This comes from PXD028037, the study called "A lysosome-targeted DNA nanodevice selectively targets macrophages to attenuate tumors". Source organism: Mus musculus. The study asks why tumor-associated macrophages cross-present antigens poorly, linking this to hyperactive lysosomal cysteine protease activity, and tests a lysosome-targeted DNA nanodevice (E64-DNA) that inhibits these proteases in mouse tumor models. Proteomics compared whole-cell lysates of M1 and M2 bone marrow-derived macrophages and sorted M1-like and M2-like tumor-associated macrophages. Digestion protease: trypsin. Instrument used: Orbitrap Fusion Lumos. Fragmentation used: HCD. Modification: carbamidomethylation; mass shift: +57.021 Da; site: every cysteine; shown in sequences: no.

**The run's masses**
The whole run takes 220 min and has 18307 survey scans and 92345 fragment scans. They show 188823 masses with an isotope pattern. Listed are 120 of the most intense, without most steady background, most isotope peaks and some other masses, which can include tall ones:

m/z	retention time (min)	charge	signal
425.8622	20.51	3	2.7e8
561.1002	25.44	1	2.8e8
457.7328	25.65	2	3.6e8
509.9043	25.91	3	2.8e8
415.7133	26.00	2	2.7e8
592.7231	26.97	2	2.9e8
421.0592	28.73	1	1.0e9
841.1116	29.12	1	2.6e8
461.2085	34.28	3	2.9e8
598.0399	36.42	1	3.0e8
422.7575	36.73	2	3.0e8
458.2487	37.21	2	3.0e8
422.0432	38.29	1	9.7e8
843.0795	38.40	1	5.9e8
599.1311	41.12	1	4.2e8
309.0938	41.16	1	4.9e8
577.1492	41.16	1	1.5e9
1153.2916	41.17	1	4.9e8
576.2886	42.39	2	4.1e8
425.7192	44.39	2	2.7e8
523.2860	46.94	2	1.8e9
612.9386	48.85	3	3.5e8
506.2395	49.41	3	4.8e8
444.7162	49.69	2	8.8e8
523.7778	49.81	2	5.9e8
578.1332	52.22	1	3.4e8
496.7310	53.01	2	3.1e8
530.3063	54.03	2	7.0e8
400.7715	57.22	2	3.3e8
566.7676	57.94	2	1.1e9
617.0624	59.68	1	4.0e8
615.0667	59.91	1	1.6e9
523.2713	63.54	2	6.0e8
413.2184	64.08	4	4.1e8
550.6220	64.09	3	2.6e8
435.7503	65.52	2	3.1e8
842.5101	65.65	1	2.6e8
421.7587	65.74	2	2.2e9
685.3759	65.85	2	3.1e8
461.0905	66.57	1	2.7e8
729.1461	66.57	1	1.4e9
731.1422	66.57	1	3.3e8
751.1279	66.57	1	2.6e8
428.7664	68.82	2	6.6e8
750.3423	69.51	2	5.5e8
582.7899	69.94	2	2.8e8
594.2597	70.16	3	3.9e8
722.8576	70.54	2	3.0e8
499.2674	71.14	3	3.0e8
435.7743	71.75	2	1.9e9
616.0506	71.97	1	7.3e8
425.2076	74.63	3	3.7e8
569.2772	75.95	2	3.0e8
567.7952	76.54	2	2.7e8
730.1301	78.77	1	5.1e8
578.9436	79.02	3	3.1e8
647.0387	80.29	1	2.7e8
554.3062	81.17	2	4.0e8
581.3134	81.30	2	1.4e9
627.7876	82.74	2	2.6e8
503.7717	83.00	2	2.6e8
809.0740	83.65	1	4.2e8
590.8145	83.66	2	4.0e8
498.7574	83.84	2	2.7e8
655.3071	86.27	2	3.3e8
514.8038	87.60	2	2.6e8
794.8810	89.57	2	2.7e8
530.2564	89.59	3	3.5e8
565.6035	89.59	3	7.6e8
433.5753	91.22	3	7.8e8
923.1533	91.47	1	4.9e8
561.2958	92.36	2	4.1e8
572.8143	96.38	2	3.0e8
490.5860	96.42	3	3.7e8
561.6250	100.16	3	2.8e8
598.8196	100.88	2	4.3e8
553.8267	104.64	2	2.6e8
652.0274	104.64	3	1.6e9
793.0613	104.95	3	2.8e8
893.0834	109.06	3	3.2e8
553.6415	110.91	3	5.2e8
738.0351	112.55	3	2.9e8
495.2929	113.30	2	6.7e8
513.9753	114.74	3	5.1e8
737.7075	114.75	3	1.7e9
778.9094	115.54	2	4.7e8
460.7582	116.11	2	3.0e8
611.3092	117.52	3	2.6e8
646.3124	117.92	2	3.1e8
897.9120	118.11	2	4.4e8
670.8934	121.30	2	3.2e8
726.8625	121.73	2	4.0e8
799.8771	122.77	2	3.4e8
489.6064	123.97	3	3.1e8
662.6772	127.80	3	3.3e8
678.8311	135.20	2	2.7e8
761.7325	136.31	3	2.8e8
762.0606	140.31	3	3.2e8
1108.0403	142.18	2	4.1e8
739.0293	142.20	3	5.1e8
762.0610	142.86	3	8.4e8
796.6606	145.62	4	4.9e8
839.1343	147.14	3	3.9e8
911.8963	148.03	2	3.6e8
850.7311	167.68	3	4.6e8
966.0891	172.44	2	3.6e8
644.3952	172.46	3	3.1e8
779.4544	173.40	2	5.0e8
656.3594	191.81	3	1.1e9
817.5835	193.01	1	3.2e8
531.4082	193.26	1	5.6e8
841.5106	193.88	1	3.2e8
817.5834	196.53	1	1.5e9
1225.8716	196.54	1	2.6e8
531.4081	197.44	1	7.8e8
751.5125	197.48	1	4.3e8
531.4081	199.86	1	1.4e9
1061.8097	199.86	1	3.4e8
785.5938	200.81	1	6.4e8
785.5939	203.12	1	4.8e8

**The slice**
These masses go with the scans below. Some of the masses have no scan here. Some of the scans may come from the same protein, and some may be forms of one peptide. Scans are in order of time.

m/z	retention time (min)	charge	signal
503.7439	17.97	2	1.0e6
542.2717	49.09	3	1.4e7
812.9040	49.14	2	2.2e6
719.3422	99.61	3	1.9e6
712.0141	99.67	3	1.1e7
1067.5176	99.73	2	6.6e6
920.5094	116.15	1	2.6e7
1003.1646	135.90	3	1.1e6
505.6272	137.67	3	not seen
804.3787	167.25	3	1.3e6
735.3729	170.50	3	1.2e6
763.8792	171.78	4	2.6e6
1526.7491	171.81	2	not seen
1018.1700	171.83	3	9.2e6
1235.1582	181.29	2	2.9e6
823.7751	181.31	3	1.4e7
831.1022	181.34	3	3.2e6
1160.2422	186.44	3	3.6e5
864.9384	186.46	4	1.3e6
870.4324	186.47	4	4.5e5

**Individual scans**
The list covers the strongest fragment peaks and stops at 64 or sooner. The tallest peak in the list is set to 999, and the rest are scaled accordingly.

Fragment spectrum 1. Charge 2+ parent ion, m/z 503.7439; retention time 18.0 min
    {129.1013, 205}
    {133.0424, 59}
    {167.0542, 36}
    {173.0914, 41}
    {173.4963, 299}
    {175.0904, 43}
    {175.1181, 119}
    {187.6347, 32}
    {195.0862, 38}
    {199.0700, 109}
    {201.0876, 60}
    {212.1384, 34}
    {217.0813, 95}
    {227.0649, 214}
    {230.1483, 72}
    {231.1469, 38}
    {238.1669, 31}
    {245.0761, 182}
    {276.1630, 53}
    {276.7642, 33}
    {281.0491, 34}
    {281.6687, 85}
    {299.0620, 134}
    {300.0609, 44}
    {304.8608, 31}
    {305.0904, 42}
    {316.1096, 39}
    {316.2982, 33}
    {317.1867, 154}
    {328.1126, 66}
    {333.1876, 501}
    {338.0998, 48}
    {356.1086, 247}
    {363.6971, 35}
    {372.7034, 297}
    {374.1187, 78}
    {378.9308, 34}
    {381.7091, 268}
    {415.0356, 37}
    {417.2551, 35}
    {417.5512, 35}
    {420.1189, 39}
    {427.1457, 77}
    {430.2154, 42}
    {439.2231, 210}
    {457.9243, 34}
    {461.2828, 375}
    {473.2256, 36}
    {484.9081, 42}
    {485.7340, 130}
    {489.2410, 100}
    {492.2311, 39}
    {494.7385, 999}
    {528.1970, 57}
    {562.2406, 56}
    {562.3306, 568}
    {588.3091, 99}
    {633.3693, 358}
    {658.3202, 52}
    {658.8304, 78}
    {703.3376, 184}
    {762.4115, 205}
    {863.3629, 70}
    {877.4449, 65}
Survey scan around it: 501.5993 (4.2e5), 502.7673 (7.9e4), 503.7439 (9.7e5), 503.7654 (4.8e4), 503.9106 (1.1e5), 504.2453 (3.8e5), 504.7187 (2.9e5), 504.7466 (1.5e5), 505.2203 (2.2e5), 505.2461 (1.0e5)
Proposed peptide: EDEATKGTR
Confidence in the match: 99%
Labelled peaks: [(175.1181, "y_1+"), (276.1630, "y_2+"), (333.1876, "y_3+"), (461.2828, "y_4+"), (231.1469, "y_4++"), (562.3306, "y_5+"), (281.6687, "y_5++"), (633.3693, "y_6+"), (317.1867, "y_6++"), (762.4115, "y_7+"), (381.7091, "y_7++"), (877.4449, "y_8+"), (439.2231, "y_8++"), (245.0761, "b_2+"), (374.1187, "b_3+"), (372.7034, "y_7-H2O++"), (430.2154, "y_8-H2O++"), (227.0649, "b_2-H2O+"), (356.1086, "b_3-H2O+"), (427.1457, "b_4-H2O+"), (528.1970, "b_5-H2O+"), (217.0813, "a_2+"), (494.7385, "parent-H2O++"), (173.0914, "internal AT"), (201.0876, "internal EA"), (212.1384, "internal TK-H2O"), (230.1483, "internal TK")]

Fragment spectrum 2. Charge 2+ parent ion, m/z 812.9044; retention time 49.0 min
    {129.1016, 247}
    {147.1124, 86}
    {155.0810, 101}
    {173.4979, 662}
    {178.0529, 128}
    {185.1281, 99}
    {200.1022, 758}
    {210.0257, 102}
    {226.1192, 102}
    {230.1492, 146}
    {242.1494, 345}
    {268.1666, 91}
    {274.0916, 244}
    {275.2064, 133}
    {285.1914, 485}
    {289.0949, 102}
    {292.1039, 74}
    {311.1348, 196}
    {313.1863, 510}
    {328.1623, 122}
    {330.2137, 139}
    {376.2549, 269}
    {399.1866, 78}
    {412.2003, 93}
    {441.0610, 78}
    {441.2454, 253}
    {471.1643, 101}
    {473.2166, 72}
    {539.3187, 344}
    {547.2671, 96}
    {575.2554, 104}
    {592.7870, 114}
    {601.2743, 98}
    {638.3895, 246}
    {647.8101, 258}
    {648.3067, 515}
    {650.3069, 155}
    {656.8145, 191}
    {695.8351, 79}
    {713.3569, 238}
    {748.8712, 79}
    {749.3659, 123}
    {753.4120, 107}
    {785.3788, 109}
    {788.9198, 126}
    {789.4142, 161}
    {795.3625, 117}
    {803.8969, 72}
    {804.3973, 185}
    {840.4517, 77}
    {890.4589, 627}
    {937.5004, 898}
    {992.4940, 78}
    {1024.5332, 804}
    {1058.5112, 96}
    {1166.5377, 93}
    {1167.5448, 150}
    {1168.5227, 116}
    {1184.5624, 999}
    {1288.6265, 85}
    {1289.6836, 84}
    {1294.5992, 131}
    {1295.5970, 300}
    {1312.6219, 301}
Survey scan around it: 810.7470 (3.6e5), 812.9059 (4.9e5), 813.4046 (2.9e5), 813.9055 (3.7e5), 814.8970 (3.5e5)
Proposed peptide: AGALQCSPSDVYTKK
Confidence in the match: 99%
Labelled peaks: [(147.1124, "y_1+"), (275.2064, "y_2+"), (376.2549, "y_3+"), (539.3187, "y_4+"), (638.3895, "y_5+"), (753.4120, "y_6+"), (840.4517, "y_7+"), (937.5004, "y_8+"), (1024.5332, "y_9+"), (1184.5624, "y_10+"), (592.7870, "y_10++"), (1312.6219, "y_11+"), (656.8145, "y_11++"), (713.3569, "y_12++"), (748.8712, "y_13++"), (200.1022, "b_3+"), (313.1863, "b_4+"), (441.2454, "b_5+"), (601.2743, "b_6+"), (129.1016, "y_1-H2O+"), (1166.5377, "y_10-H2O+"), (1167.5448, "y_10-NH3+"), (1294.5992, "y_11-H2O+"), (1295.5970, "y_11-NH3+"), (647.8101, "y_11-H2O++"), (648.3067, "y_11-NH3++"), (285.1914, "a_4+"), (803.8969, "parent-H2O++"), (804.3973, "parent-NH3++"), (185.1281, "internal AL"), (230.1492, "internal TK"), (242.1494, "internal LQ"), (289.0949, "internal QC"), (399.1866, "internal PSDV"), (473.2166, "internal ALQC"), (749.3659, "y_13++ 13C")]

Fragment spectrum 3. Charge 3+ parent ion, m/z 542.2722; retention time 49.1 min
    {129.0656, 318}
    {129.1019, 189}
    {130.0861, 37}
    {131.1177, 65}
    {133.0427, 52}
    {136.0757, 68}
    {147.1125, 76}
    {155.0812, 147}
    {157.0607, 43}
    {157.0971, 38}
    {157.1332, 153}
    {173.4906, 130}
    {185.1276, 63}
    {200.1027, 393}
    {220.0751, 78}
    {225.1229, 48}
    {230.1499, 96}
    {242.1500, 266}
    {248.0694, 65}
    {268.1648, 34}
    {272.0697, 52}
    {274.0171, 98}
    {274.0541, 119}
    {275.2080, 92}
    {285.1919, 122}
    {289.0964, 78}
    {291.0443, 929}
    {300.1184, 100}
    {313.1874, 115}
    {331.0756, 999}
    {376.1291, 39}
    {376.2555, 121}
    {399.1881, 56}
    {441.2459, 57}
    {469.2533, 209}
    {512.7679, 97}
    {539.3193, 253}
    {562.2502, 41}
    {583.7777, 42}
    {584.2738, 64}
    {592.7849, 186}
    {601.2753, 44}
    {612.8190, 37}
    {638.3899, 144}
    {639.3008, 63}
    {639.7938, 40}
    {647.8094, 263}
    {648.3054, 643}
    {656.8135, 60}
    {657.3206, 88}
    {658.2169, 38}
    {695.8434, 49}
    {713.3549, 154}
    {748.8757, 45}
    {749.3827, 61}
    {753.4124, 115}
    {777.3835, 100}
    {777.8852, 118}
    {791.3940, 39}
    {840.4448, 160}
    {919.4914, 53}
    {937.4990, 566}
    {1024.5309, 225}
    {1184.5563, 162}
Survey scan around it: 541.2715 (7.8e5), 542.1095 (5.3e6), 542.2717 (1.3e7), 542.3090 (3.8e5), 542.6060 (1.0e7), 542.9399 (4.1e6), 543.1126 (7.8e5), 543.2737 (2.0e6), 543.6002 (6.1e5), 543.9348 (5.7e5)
The same neutral mass as scan 2, at another charge and at about the same time. The peaks in common include scan 2's y_7+, y_8+, y_9+, y_10+, y_10++, y_11++, y_12++ and y_13++.
Proposed peptide: AGALQCSPSDVYTKK
Confidence in the match: 99%
Labelled peaks: [(147.1125, "y_1+"), (275.2080, "y_2+"), (376.2555, "y_3+"), (539.3193, "y_4+"), (638.3899, "y_5+"), (753.4124, "y_6+"), (840.4448, "y_7+"), (937.4990, "y_8+"), (469.2533, "y_8++"), (1024.5309, "y_9+"), (512.7679, "y_9++"), (1184.5563, "y_10+"), (592.7849, "y_10++"), (656.8135, "y_11++"), (713.3549, "y_12++"), (748.8757, "y_13++"), (777.3835, "y_14++"), (129.0656, "b_2+"), (200.1027, "b_3+"), (313.1874, "b_4+"), (441.2459, "b_5+"), (601.2753, "b_6+"), (129.1019, "y_1-H2O+"), (130.0861, "y_1-NH3+"), (919.4914, "y_8-H2O+"), (583.7777, "y_10-H2O++"), (584.2738, "y_10-NH3++"), (647.8094, "y_11-H2O++"), (648.3054, "y_11-NH3++"), (285.1919, "a_4+"), (157.1332, "internal AL-CO"), (185.1276, "internal AL"), (220.0751, "internal CS-CO"), (230.1499, "internal TK"), (242.1500, "internal LQ"), (248.0694, "internal CS"), (289.0964, "internal QC"), (300.1184, "internal PSD"), (376.1291, "internal QCS"), (399.1881, "internal PSDV"), (562.2502, "internal PSDVY"), (133.0427, "imm. C(cam)"), (136.0757, "imm. Y"), (657.3206, "y_11++ 13C"), (749.3827, "y_13++ 13C"), (777.8852, "y_14++ 13C")]

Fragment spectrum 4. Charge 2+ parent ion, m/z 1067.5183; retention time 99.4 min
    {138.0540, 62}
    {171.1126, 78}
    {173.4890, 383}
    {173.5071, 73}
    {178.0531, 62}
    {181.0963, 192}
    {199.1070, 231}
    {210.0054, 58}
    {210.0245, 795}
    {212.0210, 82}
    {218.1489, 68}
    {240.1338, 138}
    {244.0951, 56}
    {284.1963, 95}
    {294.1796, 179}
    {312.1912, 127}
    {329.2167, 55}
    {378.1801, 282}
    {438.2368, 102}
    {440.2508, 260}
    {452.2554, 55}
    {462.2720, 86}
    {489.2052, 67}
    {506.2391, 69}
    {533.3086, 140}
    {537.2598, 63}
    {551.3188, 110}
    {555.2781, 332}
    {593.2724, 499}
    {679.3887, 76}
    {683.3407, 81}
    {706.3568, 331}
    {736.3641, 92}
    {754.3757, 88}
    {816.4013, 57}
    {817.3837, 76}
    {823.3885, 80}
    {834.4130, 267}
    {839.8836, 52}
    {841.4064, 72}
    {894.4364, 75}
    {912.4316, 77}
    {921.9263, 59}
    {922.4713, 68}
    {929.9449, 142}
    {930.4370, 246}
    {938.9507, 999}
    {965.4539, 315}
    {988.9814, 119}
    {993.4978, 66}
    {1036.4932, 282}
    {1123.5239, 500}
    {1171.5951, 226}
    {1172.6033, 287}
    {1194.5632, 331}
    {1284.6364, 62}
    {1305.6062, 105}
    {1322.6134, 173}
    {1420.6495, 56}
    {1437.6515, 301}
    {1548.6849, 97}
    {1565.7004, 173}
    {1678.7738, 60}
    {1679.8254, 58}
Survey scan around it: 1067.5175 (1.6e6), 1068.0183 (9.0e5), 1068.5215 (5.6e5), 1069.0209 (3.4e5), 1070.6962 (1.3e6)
Proposed peptide: ASVPTIQDQASAMQLSQCAK
Confidence in the match: 99%
Labelled peaks: [(218.1489, "y_2+"), (378.1801, "y_3+"), (506.2391, "y_4+"), (593.2724, "y_5+"), (706.3568, "y_6+"), (834.4130, "y_7+"), (965.4539, "y_8+"), (1036.4932, "y_9+"), (1123.5239, "y_10+"), (1194.5632, "y_11+"), (1322.6134, "y_12+"), (1437.6515, "y_13+"), (1565.7004, "y_14+"), (1678.7738, "y_15+"), (938.9507, "y_17++"), (489.2052, "y_4-NH3+"), (816.4013, "y_7-H2O+"), (817.3837, "y_7-NH3+"), (1305.6062, "y_12-NH3+"), (1548.6849, "y_14-NH3+"), (929.9449, "y_17-H2O++"), (930.4370, "y_17-NH3++"), (240.1338, "b_3-H2O+"), (438.2368, "b_5-H2O+"), (551.3188, "b_6-H2O+"), (679.3887, "b_7-H2O+"), (922.4713, "b_9-H2O+"), (993.4978, "b_10-H2O+"), (171.1126, "internal PT-CO"), (181.0963, "internal PT-H2O"), (199.1070, "internal PT"), (244.0951, "internal QD"), (294.1796, "internal PTI-H2O"), (312.1912, "internal PTI"), (440.2508, "internal PTIQ"), (555.2781, "internal PTIQD"), (683.3407, "internal PTIQDQ")]

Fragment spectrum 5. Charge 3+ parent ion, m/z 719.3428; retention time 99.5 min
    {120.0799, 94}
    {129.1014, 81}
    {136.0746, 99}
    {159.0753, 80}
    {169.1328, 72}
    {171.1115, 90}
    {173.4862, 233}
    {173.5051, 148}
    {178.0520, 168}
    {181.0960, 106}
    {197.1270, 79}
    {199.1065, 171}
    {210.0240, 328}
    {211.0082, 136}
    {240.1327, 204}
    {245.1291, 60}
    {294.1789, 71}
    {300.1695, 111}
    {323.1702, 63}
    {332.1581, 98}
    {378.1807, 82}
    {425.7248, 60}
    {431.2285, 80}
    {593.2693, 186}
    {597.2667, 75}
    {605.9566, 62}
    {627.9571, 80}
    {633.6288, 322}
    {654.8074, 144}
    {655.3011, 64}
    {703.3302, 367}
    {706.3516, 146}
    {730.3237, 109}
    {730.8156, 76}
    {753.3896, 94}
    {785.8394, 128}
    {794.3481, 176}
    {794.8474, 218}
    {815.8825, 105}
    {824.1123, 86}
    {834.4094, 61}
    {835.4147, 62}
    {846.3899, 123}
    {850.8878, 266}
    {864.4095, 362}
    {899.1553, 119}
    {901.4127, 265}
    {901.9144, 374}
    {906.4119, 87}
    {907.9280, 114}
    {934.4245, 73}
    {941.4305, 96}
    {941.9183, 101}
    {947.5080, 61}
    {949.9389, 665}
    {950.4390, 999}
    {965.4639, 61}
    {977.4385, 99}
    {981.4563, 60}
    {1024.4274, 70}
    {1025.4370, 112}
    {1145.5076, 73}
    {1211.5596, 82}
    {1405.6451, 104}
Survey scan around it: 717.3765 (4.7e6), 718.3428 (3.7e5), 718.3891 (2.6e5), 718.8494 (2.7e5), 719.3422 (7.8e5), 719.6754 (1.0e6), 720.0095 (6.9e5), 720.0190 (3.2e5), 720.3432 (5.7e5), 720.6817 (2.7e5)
Against scan 4, the neutral mass is about 21.98 Da heavier. Shared peaks include that scan's y_3+, y_5+, y_6+ and y_8+. Moved by the same mass, divided by the ion's charge: that scan's y_17++ to 949.9389.
Proposed peptide: ASVPTIQDQASAMQLSQCAK, carrying a sodium ion in place of a proton (+21.982 Da) at an undetermined site
Confidence in the match: 90%
Labelled peaks: [(378.1807, "y_3+"), (593.2693, "y_5+"), (706.3516, "y_6+"), (965.4639, "y_8+"), (730.3237, "y_13++"), (794.3481, "y_14++"), (850.8878, "y_15++"), (901.4127, "y_16++"), (949.9389, "y_17++"), (633.6288, "y_17+++"), (159.0753, "b_2+"), (834.4094, "b_8+"), (129.1014, "y_1-H2O+"), (785.8394, "y_14-NH3++"), (941.4305, "y_17-NH3++"), (240.1327, "b_3-H2O+"), (794.8474, "y_14++ 13C"), (835.4147, "b_8+ 13C"), (901.9144, "y_16++ 13C"), (950.4390, "y_17++ 13C")]

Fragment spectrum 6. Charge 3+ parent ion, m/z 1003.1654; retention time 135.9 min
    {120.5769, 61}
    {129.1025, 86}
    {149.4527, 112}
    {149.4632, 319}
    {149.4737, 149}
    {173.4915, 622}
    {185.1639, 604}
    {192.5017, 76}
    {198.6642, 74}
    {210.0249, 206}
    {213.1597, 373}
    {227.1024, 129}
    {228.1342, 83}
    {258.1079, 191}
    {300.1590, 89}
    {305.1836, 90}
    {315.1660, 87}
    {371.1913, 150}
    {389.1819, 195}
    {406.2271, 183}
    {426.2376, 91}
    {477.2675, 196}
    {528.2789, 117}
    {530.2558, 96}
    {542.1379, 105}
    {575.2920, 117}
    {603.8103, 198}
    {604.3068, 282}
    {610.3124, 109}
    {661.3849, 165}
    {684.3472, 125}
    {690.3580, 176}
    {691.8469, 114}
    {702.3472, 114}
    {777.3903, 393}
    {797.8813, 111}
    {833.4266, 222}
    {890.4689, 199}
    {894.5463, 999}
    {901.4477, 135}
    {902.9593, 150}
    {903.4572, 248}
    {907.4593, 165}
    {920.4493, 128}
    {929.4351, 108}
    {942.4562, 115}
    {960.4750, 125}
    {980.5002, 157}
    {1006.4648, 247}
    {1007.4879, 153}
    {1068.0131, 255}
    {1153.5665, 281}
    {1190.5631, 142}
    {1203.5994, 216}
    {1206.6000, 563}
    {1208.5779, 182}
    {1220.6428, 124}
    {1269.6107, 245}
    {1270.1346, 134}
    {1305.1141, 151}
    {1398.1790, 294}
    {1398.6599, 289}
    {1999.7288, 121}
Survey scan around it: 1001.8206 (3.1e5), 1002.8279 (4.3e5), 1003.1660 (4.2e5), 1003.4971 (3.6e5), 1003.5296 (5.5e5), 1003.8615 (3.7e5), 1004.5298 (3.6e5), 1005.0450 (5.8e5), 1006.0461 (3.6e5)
Proposed peptide: VLGEAMTGISQNAKN[Deamidated]GNLPEFGDAIATASK at M+2
Confidence in the match: 70%
Alternatives: VLGEAMTGISQNAKNGN[Deamidated]LPEFGDAIATASK at M+2, 15%
Labelled peaks, assuming the first: [(305.1836, "y_3+"), (406.2271, "y_4+"), (477.2675, "y_5+"), (661.3849, "y_7+"), (833.4266, "y_9+"), (980.5002, "y_10+"), (1206.6000, "y_12+"), (603.8103, "y_12++"), (902.9593, "y_18++"), (213.1597, "b_2+"), (702.3472, "b_7+"), (1208.5779, "b_24++"), (129.1025, "y_1-H2O+"), (684.3472, "b_7-H2O+"), (691.8469, "b_14-H2O++"), (185.1639, "a_2+"), (258.1079, "internal GEA"), (315.1660, "internal AKN[Deamidated]"), (371.1913, "internal LGEA"), (604.3068, "y_12++ 13C"), (903.4572, "y_18++ 13C")]

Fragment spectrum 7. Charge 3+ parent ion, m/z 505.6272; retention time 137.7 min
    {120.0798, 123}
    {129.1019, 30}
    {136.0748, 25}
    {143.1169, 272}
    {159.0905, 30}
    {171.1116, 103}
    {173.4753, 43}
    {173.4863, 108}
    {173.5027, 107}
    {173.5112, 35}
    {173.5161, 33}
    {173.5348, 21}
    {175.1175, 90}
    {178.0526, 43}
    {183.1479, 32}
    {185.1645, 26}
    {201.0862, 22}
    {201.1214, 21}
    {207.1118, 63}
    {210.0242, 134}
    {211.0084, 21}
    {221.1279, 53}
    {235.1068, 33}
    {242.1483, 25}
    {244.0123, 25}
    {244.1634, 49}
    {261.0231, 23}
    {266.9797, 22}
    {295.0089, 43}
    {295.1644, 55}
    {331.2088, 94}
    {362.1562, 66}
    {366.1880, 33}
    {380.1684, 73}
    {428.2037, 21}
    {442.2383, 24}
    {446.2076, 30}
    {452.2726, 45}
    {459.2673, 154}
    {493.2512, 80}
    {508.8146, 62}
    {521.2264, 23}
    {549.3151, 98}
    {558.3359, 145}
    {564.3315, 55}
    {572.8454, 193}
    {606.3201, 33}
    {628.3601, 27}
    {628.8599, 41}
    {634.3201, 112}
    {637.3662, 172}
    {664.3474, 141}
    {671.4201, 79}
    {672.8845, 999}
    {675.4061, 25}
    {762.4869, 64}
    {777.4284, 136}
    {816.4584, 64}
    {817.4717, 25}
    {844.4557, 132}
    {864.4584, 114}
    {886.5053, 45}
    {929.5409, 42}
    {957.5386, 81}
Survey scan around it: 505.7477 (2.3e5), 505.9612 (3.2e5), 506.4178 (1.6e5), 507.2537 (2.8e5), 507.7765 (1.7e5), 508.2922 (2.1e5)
Proposed peptide: unknown

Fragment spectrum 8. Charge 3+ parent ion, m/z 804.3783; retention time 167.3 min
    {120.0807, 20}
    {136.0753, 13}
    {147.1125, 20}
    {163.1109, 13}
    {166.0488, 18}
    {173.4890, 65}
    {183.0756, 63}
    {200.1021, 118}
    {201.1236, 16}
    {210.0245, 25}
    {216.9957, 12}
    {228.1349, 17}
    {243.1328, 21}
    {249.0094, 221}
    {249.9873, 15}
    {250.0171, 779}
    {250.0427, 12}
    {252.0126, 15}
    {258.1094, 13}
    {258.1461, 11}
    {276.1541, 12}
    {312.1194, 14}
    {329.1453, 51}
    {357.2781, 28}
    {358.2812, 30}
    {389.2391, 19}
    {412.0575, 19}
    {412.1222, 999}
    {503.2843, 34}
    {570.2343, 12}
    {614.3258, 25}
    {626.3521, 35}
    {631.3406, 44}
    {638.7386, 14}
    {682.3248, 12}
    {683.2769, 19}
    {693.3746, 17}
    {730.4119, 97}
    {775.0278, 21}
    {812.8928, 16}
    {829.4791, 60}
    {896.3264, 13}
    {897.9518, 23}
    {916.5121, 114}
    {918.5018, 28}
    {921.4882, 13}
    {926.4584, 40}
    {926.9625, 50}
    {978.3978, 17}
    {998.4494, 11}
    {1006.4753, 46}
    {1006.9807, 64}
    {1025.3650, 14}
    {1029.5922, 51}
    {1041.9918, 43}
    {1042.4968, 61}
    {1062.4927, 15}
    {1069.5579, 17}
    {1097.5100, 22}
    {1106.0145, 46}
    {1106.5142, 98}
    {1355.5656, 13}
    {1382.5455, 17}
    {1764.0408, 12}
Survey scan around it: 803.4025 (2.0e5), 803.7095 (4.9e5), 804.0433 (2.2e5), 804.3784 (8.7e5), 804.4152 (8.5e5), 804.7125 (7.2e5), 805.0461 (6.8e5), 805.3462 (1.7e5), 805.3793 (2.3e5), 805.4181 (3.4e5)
Proposed peptide: AQEACGPLEMDSALSVVQNLEK and a sodium ion in place of a proton (+21.982 Da), position not fixed by the fragments
Confidence in the match: 90%
Labelled peaks: [(147.1125, "y_1+"), (276.1541, "y_2+"), (389.2391, "y_3+"), (503.2843, "y_4+"), (631.3406, "y_5+"), (730.4119, "y_6+"), (829.4791, "y_7+"), (916.5121, "y_8+"), (1029.5922, "y_9+"), (897.9518, "y_16++"), (926.4584, "y_17++"), (1006.4753, "y_18++"), (1041.9918, "y_19++"), (1106.5142, "y_20++"), (200.1021, "b_2+"), (329.1453, "b_3+"), (978.3978, "b_9+"), (1382.5455, "b_13+"), (258.1461, "y_2-H2O+"), (1097.5100, "y_20-H2O++"), (183.0756, "b_2-NH3+"), (312.1194, "b_3-NH3+"), (926.9625, "y_17++ 13C"), (1006.9807, "y_18++ 13C"), (1042.4968, "y_19++ 13C")]

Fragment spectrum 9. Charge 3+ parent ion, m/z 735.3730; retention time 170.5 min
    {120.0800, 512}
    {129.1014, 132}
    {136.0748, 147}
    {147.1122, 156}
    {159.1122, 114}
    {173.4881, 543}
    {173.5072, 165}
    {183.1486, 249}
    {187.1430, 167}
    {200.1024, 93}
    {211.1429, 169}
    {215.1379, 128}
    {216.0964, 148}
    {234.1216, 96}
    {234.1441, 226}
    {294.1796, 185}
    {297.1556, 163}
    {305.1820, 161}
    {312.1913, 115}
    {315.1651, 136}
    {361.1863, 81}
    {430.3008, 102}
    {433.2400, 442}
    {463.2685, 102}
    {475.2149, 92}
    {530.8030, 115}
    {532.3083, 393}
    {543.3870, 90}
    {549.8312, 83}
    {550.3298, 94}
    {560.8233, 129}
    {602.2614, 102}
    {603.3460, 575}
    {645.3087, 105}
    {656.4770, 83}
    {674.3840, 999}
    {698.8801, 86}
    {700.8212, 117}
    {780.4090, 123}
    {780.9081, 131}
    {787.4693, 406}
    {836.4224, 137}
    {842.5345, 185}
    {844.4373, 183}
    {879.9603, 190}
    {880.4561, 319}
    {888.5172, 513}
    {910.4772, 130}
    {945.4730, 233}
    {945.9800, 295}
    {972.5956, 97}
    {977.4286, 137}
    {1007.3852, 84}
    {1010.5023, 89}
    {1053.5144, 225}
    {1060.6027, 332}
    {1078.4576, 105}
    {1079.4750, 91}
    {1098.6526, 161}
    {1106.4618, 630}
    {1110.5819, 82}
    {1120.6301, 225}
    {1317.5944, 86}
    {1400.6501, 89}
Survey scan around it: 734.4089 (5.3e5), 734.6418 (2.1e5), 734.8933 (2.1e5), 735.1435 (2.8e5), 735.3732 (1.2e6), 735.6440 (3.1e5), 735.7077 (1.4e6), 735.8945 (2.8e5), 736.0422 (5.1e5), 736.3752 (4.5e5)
Proposed peptide: VSQMAQYFEPLTLAAVGAASK, carrying a sodium ion in place of a proton (+21.982 Da) at an undetermined site
Confidence in the match: 90%
Labelled peaks: [(147.1122, "y_1+"), (234.1441, "y_2+"), (305.1820, "y_3+"), (433.2400, "y_5+"), (532.3083, "y_6+"), (603.3460, "y_7+"), (674.3840, "y_8+"), (787.4693, "y_9+"), (888.5172, "y_10+"), (1098.6526, "y_12+"), (549.8312, "y_12++"), (698.8801, "y_14++"), (780.4090, "y_15++"), (844.4373, "y_16++"), (879.9603, "y_17++"), (945.4730, "y_18++"), (315.1651, "b_3+"), (645.3087, "b_6+"), (1106.4618, "b_9+"), (129.1014, "y_1-H2O+"), (297.1556, "b_3-H2O+"), (159.1122, "a_2+"), (1078.4576, "a_9+"), (183.1486, "internal PL-CO"), (187.1430, "internal LT-CO"), (200.1024, "internal AQ"), (211.1429, "internal PL"), (215.1379, "internal LT"), (216.0964, "internal SQ"), (294.1796, "internal PLT-H2O"), (312.1913, "internal PLT"), (120.0800, "imm. F"), (136.0748, "imm. Y"), (550.3298, "y_12++ 13C"), (780.9081, "y_15++ 13C"), (880.4561, "y_17++ 13C"), (945.9800, "y_18++ 13C")]

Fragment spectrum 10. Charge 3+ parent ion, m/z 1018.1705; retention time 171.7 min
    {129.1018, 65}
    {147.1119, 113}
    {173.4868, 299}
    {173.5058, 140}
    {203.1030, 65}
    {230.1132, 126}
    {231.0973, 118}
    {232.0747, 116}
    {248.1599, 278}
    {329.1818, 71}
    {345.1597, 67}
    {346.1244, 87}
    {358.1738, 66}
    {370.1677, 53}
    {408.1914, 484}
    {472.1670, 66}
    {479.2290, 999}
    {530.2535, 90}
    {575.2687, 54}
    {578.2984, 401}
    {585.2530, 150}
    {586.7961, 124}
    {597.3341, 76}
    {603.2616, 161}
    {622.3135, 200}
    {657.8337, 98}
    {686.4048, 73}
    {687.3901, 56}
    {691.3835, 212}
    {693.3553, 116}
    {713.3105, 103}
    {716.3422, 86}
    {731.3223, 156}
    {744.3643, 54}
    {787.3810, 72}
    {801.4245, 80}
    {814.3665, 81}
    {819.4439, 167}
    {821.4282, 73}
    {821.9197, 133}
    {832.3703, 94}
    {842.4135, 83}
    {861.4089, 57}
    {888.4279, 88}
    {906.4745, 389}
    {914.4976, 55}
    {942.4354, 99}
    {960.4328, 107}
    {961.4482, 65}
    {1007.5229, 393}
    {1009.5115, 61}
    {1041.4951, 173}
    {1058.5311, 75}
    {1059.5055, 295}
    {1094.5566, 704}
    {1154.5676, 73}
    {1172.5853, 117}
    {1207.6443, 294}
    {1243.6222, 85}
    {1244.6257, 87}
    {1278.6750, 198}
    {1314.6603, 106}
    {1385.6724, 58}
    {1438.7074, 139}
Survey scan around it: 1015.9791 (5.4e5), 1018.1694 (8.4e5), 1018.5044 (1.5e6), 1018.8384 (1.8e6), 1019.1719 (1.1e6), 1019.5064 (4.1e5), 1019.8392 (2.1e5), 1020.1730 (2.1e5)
Proposed peptide: TEDSGLQTQVIAAATQCALSTSQLVACTK
Confidence in the match: 99%
Labelled peaks: [(147.1119, "y_1+"), (248.1599, "y_2+"), (408.1914, "y_3+"), (479.2290, "y_4+"), (578.2984, "y_5+"), (691.3835, "y_6+"), (819.4439, "y_7+"), (906.4745, "y_8+"), (1007.5229, "y_9+"), (1094.5566, "y_10+"), (1207.6443, "y_11+"), (1278.6750, "y_12+"), (1438.7074, "y_13+"), (231.0973, "b_2+"), (346.1244, "b_3+"), (603.2616, "b_6+"), (731.3223, "b_7+"), (832.3703, "b_8+"), (960.4328, "b_9+"), (1059.5055, "b_10+"), (1172.5853, "b_11+"), (1243.6222, "b_12+"), (1314.6603, "b_13+"), (129.1018, "y_1-H2O+"), (801.4245, "y_7-H2O+"), (861.4089, "y_16-NH3++"), (472.1670, "b_5-H2O+"), (585.2530, "b_6-H2O+"), (713.3105, "b_7-H2O+"), (814.3665, "b_8-H2O+"), (1041.4951, "b_10-H2O+"), (1154.5676, "b_11-H2O+"), (203.1030, "a_2+"), (575.2687, "a_6+"), (230.1132, "internal QT"), (232.0747, "internal CA"), (329.1818, "internal TQV"), (345.1597, "internal CAL"), (358.1738, "internal QTQ"), (1244.6257, "b_12+ 13C")]

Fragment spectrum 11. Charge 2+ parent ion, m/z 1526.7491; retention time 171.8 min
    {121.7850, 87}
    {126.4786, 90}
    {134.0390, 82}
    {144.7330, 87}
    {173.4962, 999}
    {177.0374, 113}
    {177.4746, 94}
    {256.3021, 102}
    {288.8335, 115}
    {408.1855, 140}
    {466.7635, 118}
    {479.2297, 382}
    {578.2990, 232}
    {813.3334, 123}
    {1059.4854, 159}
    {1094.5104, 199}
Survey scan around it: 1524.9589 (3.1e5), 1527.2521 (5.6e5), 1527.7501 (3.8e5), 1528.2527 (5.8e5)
Same neutral mass as scan 10, at another charge and at about the same time. Shared peaks include scan 10's b_10+, y_3+, y_4+ and y_5+.
Proposed peptide: TEDSGLQTQVIAAATQCALSTSQLVACTK
Confidence in the match: 60%
Labelled peaks: [(408.1855, "y_3+"), (479.2297, "y_4+"), (578.2990, "y_5+"), (1059.4854, "b_10+")]

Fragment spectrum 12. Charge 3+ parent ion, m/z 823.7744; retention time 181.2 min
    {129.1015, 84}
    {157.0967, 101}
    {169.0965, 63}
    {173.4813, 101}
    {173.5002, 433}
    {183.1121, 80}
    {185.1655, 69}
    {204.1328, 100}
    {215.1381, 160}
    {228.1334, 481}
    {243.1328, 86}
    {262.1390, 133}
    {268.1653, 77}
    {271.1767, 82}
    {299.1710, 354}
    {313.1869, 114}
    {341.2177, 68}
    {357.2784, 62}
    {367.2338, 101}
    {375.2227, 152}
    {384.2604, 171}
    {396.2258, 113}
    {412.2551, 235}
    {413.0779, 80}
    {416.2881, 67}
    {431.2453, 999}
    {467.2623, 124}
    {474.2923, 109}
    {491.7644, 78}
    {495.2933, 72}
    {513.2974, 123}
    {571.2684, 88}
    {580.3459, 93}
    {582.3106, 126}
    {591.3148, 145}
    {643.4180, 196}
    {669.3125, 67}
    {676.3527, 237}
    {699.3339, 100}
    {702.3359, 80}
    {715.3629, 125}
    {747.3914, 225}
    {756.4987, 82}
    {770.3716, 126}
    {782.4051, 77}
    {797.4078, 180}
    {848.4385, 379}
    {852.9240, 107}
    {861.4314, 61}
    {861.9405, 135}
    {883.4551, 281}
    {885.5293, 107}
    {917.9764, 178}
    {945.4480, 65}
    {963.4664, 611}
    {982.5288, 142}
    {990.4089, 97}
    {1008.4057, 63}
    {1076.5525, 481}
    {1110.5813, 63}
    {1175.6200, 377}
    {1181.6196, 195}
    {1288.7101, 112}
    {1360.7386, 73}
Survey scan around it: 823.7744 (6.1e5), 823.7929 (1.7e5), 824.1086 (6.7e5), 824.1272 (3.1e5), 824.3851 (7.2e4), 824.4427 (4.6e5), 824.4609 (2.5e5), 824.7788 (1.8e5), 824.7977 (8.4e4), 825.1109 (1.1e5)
Proposed peptide: GVAALTSDPAVQAIVLDTASDVLDK
Confidence in the match: 99%
Labelled peaks: [(262.1390, "y_2+"), (375.2227, "y_3+"), (474.2923, "y_4+"), (676.3527, "y_6+"), (747.3914, "y_7+"), (848.4385, "y_8+"), (963.4664, "y_9+"), (1076.5525, "y_10+"), (1175.6200, "y_11+"), (1288.7101, "y_12+"), (157.0967, "b_2+"), (228.1334, "b_3+"), (299.1710, "b_4+"), (412.2551, "b_5+"), (513.2974, "b_6+"), (715.3629, "b_8+"), (883.4551, "b_10+"), (982.5288, "b_11+"), (1110.5813, "b_12+"), (1181.6196, "b_13+"), (945.4480, "y_9-H2O+"), (495.2933, "b_6-H2O+"), (129.1015, "a_2+"), (271.1767, "a_4+"), (384.2604, "a_5+"), (169.0965, "internal PA"), (215.1381, "internal LT"), (268.1653, "internal PAV"), (313.1869, "internal QAI"), (396.2258, "internal PAVQ"), (467.2623, "internal PAVQA"), (580.3459, "internal PAVQAI")]

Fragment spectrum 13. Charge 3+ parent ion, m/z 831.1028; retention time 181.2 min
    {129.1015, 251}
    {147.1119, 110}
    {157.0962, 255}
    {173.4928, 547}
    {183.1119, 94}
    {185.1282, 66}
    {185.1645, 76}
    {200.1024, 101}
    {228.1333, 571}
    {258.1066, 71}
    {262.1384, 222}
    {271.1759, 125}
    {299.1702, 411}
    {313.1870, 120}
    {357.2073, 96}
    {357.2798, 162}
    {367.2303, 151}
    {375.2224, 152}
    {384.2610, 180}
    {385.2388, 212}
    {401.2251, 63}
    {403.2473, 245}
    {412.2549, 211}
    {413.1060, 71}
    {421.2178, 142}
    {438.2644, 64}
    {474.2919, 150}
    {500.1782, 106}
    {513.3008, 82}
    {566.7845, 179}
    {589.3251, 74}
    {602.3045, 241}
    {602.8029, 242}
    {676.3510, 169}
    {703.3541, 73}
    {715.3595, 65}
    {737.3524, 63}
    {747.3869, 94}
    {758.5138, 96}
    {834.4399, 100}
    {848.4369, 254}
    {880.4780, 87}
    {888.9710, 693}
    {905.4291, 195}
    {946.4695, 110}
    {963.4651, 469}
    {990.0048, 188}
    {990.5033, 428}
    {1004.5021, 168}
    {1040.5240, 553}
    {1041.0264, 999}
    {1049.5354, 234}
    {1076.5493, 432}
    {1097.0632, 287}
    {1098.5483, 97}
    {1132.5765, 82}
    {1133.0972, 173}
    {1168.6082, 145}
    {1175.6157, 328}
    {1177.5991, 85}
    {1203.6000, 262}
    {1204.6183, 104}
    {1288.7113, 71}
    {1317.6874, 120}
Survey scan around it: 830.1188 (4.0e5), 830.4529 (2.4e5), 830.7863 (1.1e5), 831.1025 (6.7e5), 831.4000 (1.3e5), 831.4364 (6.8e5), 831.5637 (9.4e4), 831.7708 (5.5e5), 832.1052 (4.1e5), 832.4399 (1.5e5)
Relative to scan 12, this peptide measures about 21.99 Da heavier. Recurring here: scan 12's y_4+, y_6+, y_7+, y_8+, y_9+, y_10+, y_11+ and y_12+. Shifted by that mass: scan 12's b_8+ to 737.3524, b_10+ to 905.4291, b_11+ to 1004.5021, b_12+ to 1132.5765, b_13+ to 1203.6000.
Proposed peptide: GVAALTSDPAVQAIVLDTASDVLDK + a sodium ion in place of a proton (+21.982 Da) (site open)
Confidence in the match: 90%
Labelled peaks: [(147.1119, "y_1+"), (262.1384, "y_2+"), (375.2224, "y_3+"), (474.2919, "y_4+"), (589.3251, "y_5+"), (676.3510, "y_6+"), (747.3869, "y_7+"), (848.4369, "y_8+"), (963.4651, "y_9+"), (1076.5493, "y_10+"), (1175.6157, "y_11+"), (1288.7113, "y_12+"), (946.4695, "y_18++"), (990.0048, "y_19++"), (1040.5240, "y_20++"), (1097.0632, "y_21++"), (157.0962, "b_2+"), (228.1333, "b_3+"), (299.1702, "b_4+"), (412.2549, "b_5+"), (513.3008, "b_6+"), (737.3524, "b_8+"), (905.4291, "b_10+"), (1004.5021, "b_11+"), (1132.5765, "b_12+"), (1203.6000, "b_13+"), (357.2073, "y_3-H2O+"), (129.1015, "a_2+"), (271.1759, "a_4+"), (384.2610, "a_5+"), (185.1282, "internal AL"), (200.1024, "internal QA"), (313.1870, "internal QAI"), (990.5033, "y_19++ 13C"), (1041.0264, "y_20++ 13C")]

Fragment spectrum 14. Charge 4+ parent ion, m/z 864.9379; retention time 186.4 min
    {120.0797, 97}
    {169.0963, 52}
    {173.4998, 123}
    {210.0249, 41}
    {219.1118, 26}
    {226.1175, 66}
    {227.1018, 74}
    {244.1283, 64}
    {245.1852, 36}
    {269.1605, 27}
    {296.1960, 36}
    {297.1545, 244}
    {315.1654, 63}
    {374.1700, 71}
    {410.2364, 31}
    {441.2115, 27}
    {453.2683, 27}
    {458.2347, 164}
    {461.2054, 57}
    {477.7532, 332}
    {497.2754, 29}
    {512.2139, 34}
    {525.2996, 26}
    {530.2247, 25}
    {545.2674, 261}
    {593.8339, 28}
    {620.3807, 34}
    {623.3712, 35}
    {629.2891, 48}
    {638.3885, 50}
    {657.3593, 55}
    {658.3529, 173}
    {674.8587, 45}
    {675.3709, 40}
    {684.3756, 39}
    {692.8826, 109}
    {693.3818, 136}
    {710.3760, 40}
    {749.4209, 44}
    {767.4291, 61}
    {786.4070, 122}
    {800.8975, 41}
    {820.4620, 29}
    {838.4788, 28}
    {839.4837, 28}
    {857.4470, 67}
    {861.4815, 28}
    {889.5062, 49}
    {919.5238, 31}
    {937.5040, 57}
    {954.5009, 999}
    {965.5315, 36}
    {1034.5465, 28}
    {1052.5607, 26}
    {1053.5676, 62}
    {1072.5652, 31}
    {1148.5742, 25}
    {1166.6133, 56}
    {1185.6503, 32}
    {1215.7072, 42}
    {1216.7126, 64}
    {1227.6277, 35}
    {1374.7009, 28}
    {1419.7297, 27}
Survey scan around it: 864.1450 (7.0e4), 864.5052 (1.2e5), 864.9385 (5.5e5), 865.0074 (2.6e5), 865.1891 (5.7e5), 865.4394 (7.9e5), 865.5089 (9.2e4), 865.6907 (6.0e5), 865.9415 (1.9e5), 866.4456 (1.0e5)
Proposed peptide: AATAPLLEAVDNLSAFASNPEFSSVPAQISPEGR
Confidence in the match: 99%
Labelled peaks: [(458.2347, "y_4+"), (545.2674, "y_5+"), (658.3529, "y_6+"), (786.4070, "y_7+"), (857.4470, "y_8+"), (954.5009, "y_9+"), (477.7532, "y_9++"), (1053.5676, "y_10+"), (1227.6277, "y_12+"), (1374.7009, "y_13+"), (800.8975, "y_15++"), (244.1283, "b_3+"), (315.1654, "b_4+"), (525.2996, "b_6+"), (638.3885, "b_7+"), (767.4291, "b_8+"), (1052.5607, "b_11+"), (1166.6133, "b_12+"), (441.2115, "y_4-NH3+"), (226.1175, "b_3-H2O+"), (297.1545, "b_4-H2O+"), (620.3807, "b_7-H2O+"), (749.4209, "b_8-H2O+"), (820.4620, "b_9-H2O+"), (919.5238, "b_10-H2O+"), (1034.5465, "b_11-H2O+"), (1419.7297, "b_15-H2O+"), (169.0963, "internal AP"), (219.1118, "internal AF"), (227.1018, "internal PE"), (374.1700, "internal PEF"), (410.2364, "internal PAQI"), (453.2683, "internal PLLE"), (461.2054, "internal PEFS"), (623.3712, "internal PLLEAV"), (120.0797, "imm. F")]

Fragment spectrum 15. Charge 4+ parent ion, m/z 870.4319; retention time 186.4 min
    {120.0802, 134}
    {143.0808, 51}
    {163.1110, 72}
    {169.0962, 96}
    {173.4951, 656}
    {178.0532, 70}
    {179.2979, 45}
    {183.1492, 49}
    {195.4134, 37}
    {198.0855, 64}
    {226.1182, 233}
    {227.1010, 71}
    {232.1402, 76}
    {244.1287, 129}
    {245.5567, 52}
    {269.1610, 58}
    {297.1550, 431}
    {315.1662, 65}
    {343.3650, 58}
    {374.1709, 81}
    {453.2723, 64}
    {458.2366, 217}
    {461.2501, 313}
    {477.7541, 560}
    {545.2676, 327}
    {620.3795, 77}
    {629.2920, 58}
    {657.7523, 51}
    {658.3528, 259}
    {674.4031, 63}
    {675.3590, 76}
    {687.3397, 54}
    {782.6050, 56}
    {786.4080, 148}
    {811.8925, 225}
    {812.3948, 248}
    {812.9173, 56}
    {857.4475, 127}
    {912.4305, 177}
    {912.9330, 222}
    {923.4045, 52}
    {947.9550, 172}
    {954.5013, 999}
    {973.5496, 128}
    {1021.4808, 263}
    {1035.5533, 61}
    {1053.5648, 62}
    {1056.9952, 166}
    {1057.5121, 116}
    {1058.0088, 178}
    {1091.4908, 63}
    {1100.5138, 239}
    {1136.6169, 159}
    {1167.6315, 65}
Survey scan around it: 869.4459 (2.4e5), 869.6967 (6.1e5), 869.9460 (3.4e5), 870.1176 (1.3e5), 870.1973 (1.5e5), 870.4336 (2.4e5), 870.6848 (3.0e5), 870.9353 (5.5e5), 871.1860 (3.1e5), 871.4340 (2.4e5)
Compared with scan 14, this peptide measures about 21.98 Da heavier. Recurring here: scan 14's y_4+, y_5+, y_6+, y_7+, y_8+, y_9+, y_9++ and y_10+. Moved by the same mass, divided by the ion's charge: that scan's y_15++ to 811.8925.
Proposed peptide: AATAPLLEAVDNLSAFASNPEFSSVPAQISPEGR and a sodium ion in place of a proton (+21.982 Da), position not fixed by the fragments
Confidence in the match: 90%
Labelled peaks: [(232.1402, "y_2+"), (458.2366, "y_4+"), (545.2676, "y_5+"), (658.3528, "y_6+"), (786.4080, "y_7+"), (857.4475, "y_8+"), (954.5013, "y_9+"), (477.7541, "y_9++"), (1053.5648, "y_10+"), (811.8925, "y_15++"), (912.4305, "y_17++"), (947.9550, "y_18++"), (1021.4808, "y_19++"), (1056.9952, "y_20++"), (1100.5138, "y_21++"), (143.0808, "b_2+"), (244.1287, "b_3+"), (315.1662, "b_4+"), (1035.5533, "y_10-H2O+"), (226.1182, "b_3-H2O+"), (297.1550, "b_4-H2O+"), (620.3795, "b_7-H2O+"), (169.0962, "internal AP"), (227.1010, "internal PE"), (453.2723, "internal PLLE"), (120.0802, "imm. F"), (812.3948, "y_15++ 13C"), (912.9330, "y_17++ 13C")]

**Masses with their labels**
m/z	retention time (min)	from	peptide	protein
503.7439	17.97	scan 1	EDEATKGTR	Tln1
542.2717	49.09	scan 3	AGALQCSPSDVYTKK	Tln1
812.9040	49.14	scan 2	AGALQCSPSDVYTKK	Tln1
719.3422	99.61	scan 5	ASVPTIQDQASAMQLSQCAK, carrying a sodium ion in place of a proton (+21.982 Da) at an undetermined site	Tln1
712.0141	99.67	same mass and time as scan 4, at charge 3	ASVPTIQDQASAMQLSQCAK	Tln1
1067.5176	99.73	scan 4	ASVPTIQDQASAMQLSQCAK	Tln1
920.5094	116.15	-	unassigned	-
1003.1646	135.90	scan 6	VLGEAMTGISQNAKN[Deamidated]GNLPEFGDAIATASK at M+2 (uncertain)	Tln1
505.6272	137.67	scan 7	unassigned	-
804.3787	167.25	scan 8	AQEACGPLEMDSALSVVQNLEK, carrying a sodium ion in place of a proton (+21.982 Da) at an undetermined site	Tln1
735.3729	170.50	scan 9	VSQMAQYFEPLTLAAVGAASK, carrying a sodium ion in place of a proton (+21.982 Da) at an undetermined site	Tln1
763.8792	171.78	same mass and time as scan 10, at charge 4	TEDSGLQTQVIAAATQCALSTSQLVACTK	Tln1
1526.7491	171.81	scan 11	TEDSGLQTQVIAAATQCALSTSQLVACTK (uncertain)	Tln1, if the peptide is right
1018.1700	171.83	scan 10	TEDSGLQTQVIAAATQCALSTSQLVACTK	Tln1
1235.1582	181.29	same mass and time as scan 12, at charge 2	GVAALTSDPAVQAIVLDTASDVLDK	Tln1
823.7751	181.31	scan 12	GVAALTSDPAVQAIVLDTASDVLDK	Tln1
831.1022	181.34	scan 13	GVAALTSDPAVQAIVLDTASDVLDK + a sodium ion in place of a proton (+21.982 Da) (site open)	Tln1
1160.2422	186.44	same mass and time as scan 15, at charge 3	AATAPLLEAVDNLSAFASNPEFSSVPAQISPEGR and a sodium ion in place of a proton (+21.982 Da), position not fixed by the fragments	Tln1
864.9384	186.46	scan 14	AATAPLLEAVDNLSAFASNPEFSSVPAQISPEGR	Tln1
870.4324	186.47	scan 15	AATAPLLEAVDNLSAFASNPEFSSVPAQISPEGR + a sodium ion in place of a proton (+21.982 Da) (site open)	Tln1

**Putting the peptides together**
- Scans 1, 2, 3, 4, 5, 6, 8, 9, 10, 12, 13, 14 and 15: 9 peptides of Talin-1 (Tln1, P26039). These scans cover residues 693-721, 1006-1025, 1041-1062, 1137-1161, 1402-1431, 1560-1593, 1731-1751, 1934-1948 and 2136-2144 of its 2541 residues. Scan 11 may belong here too.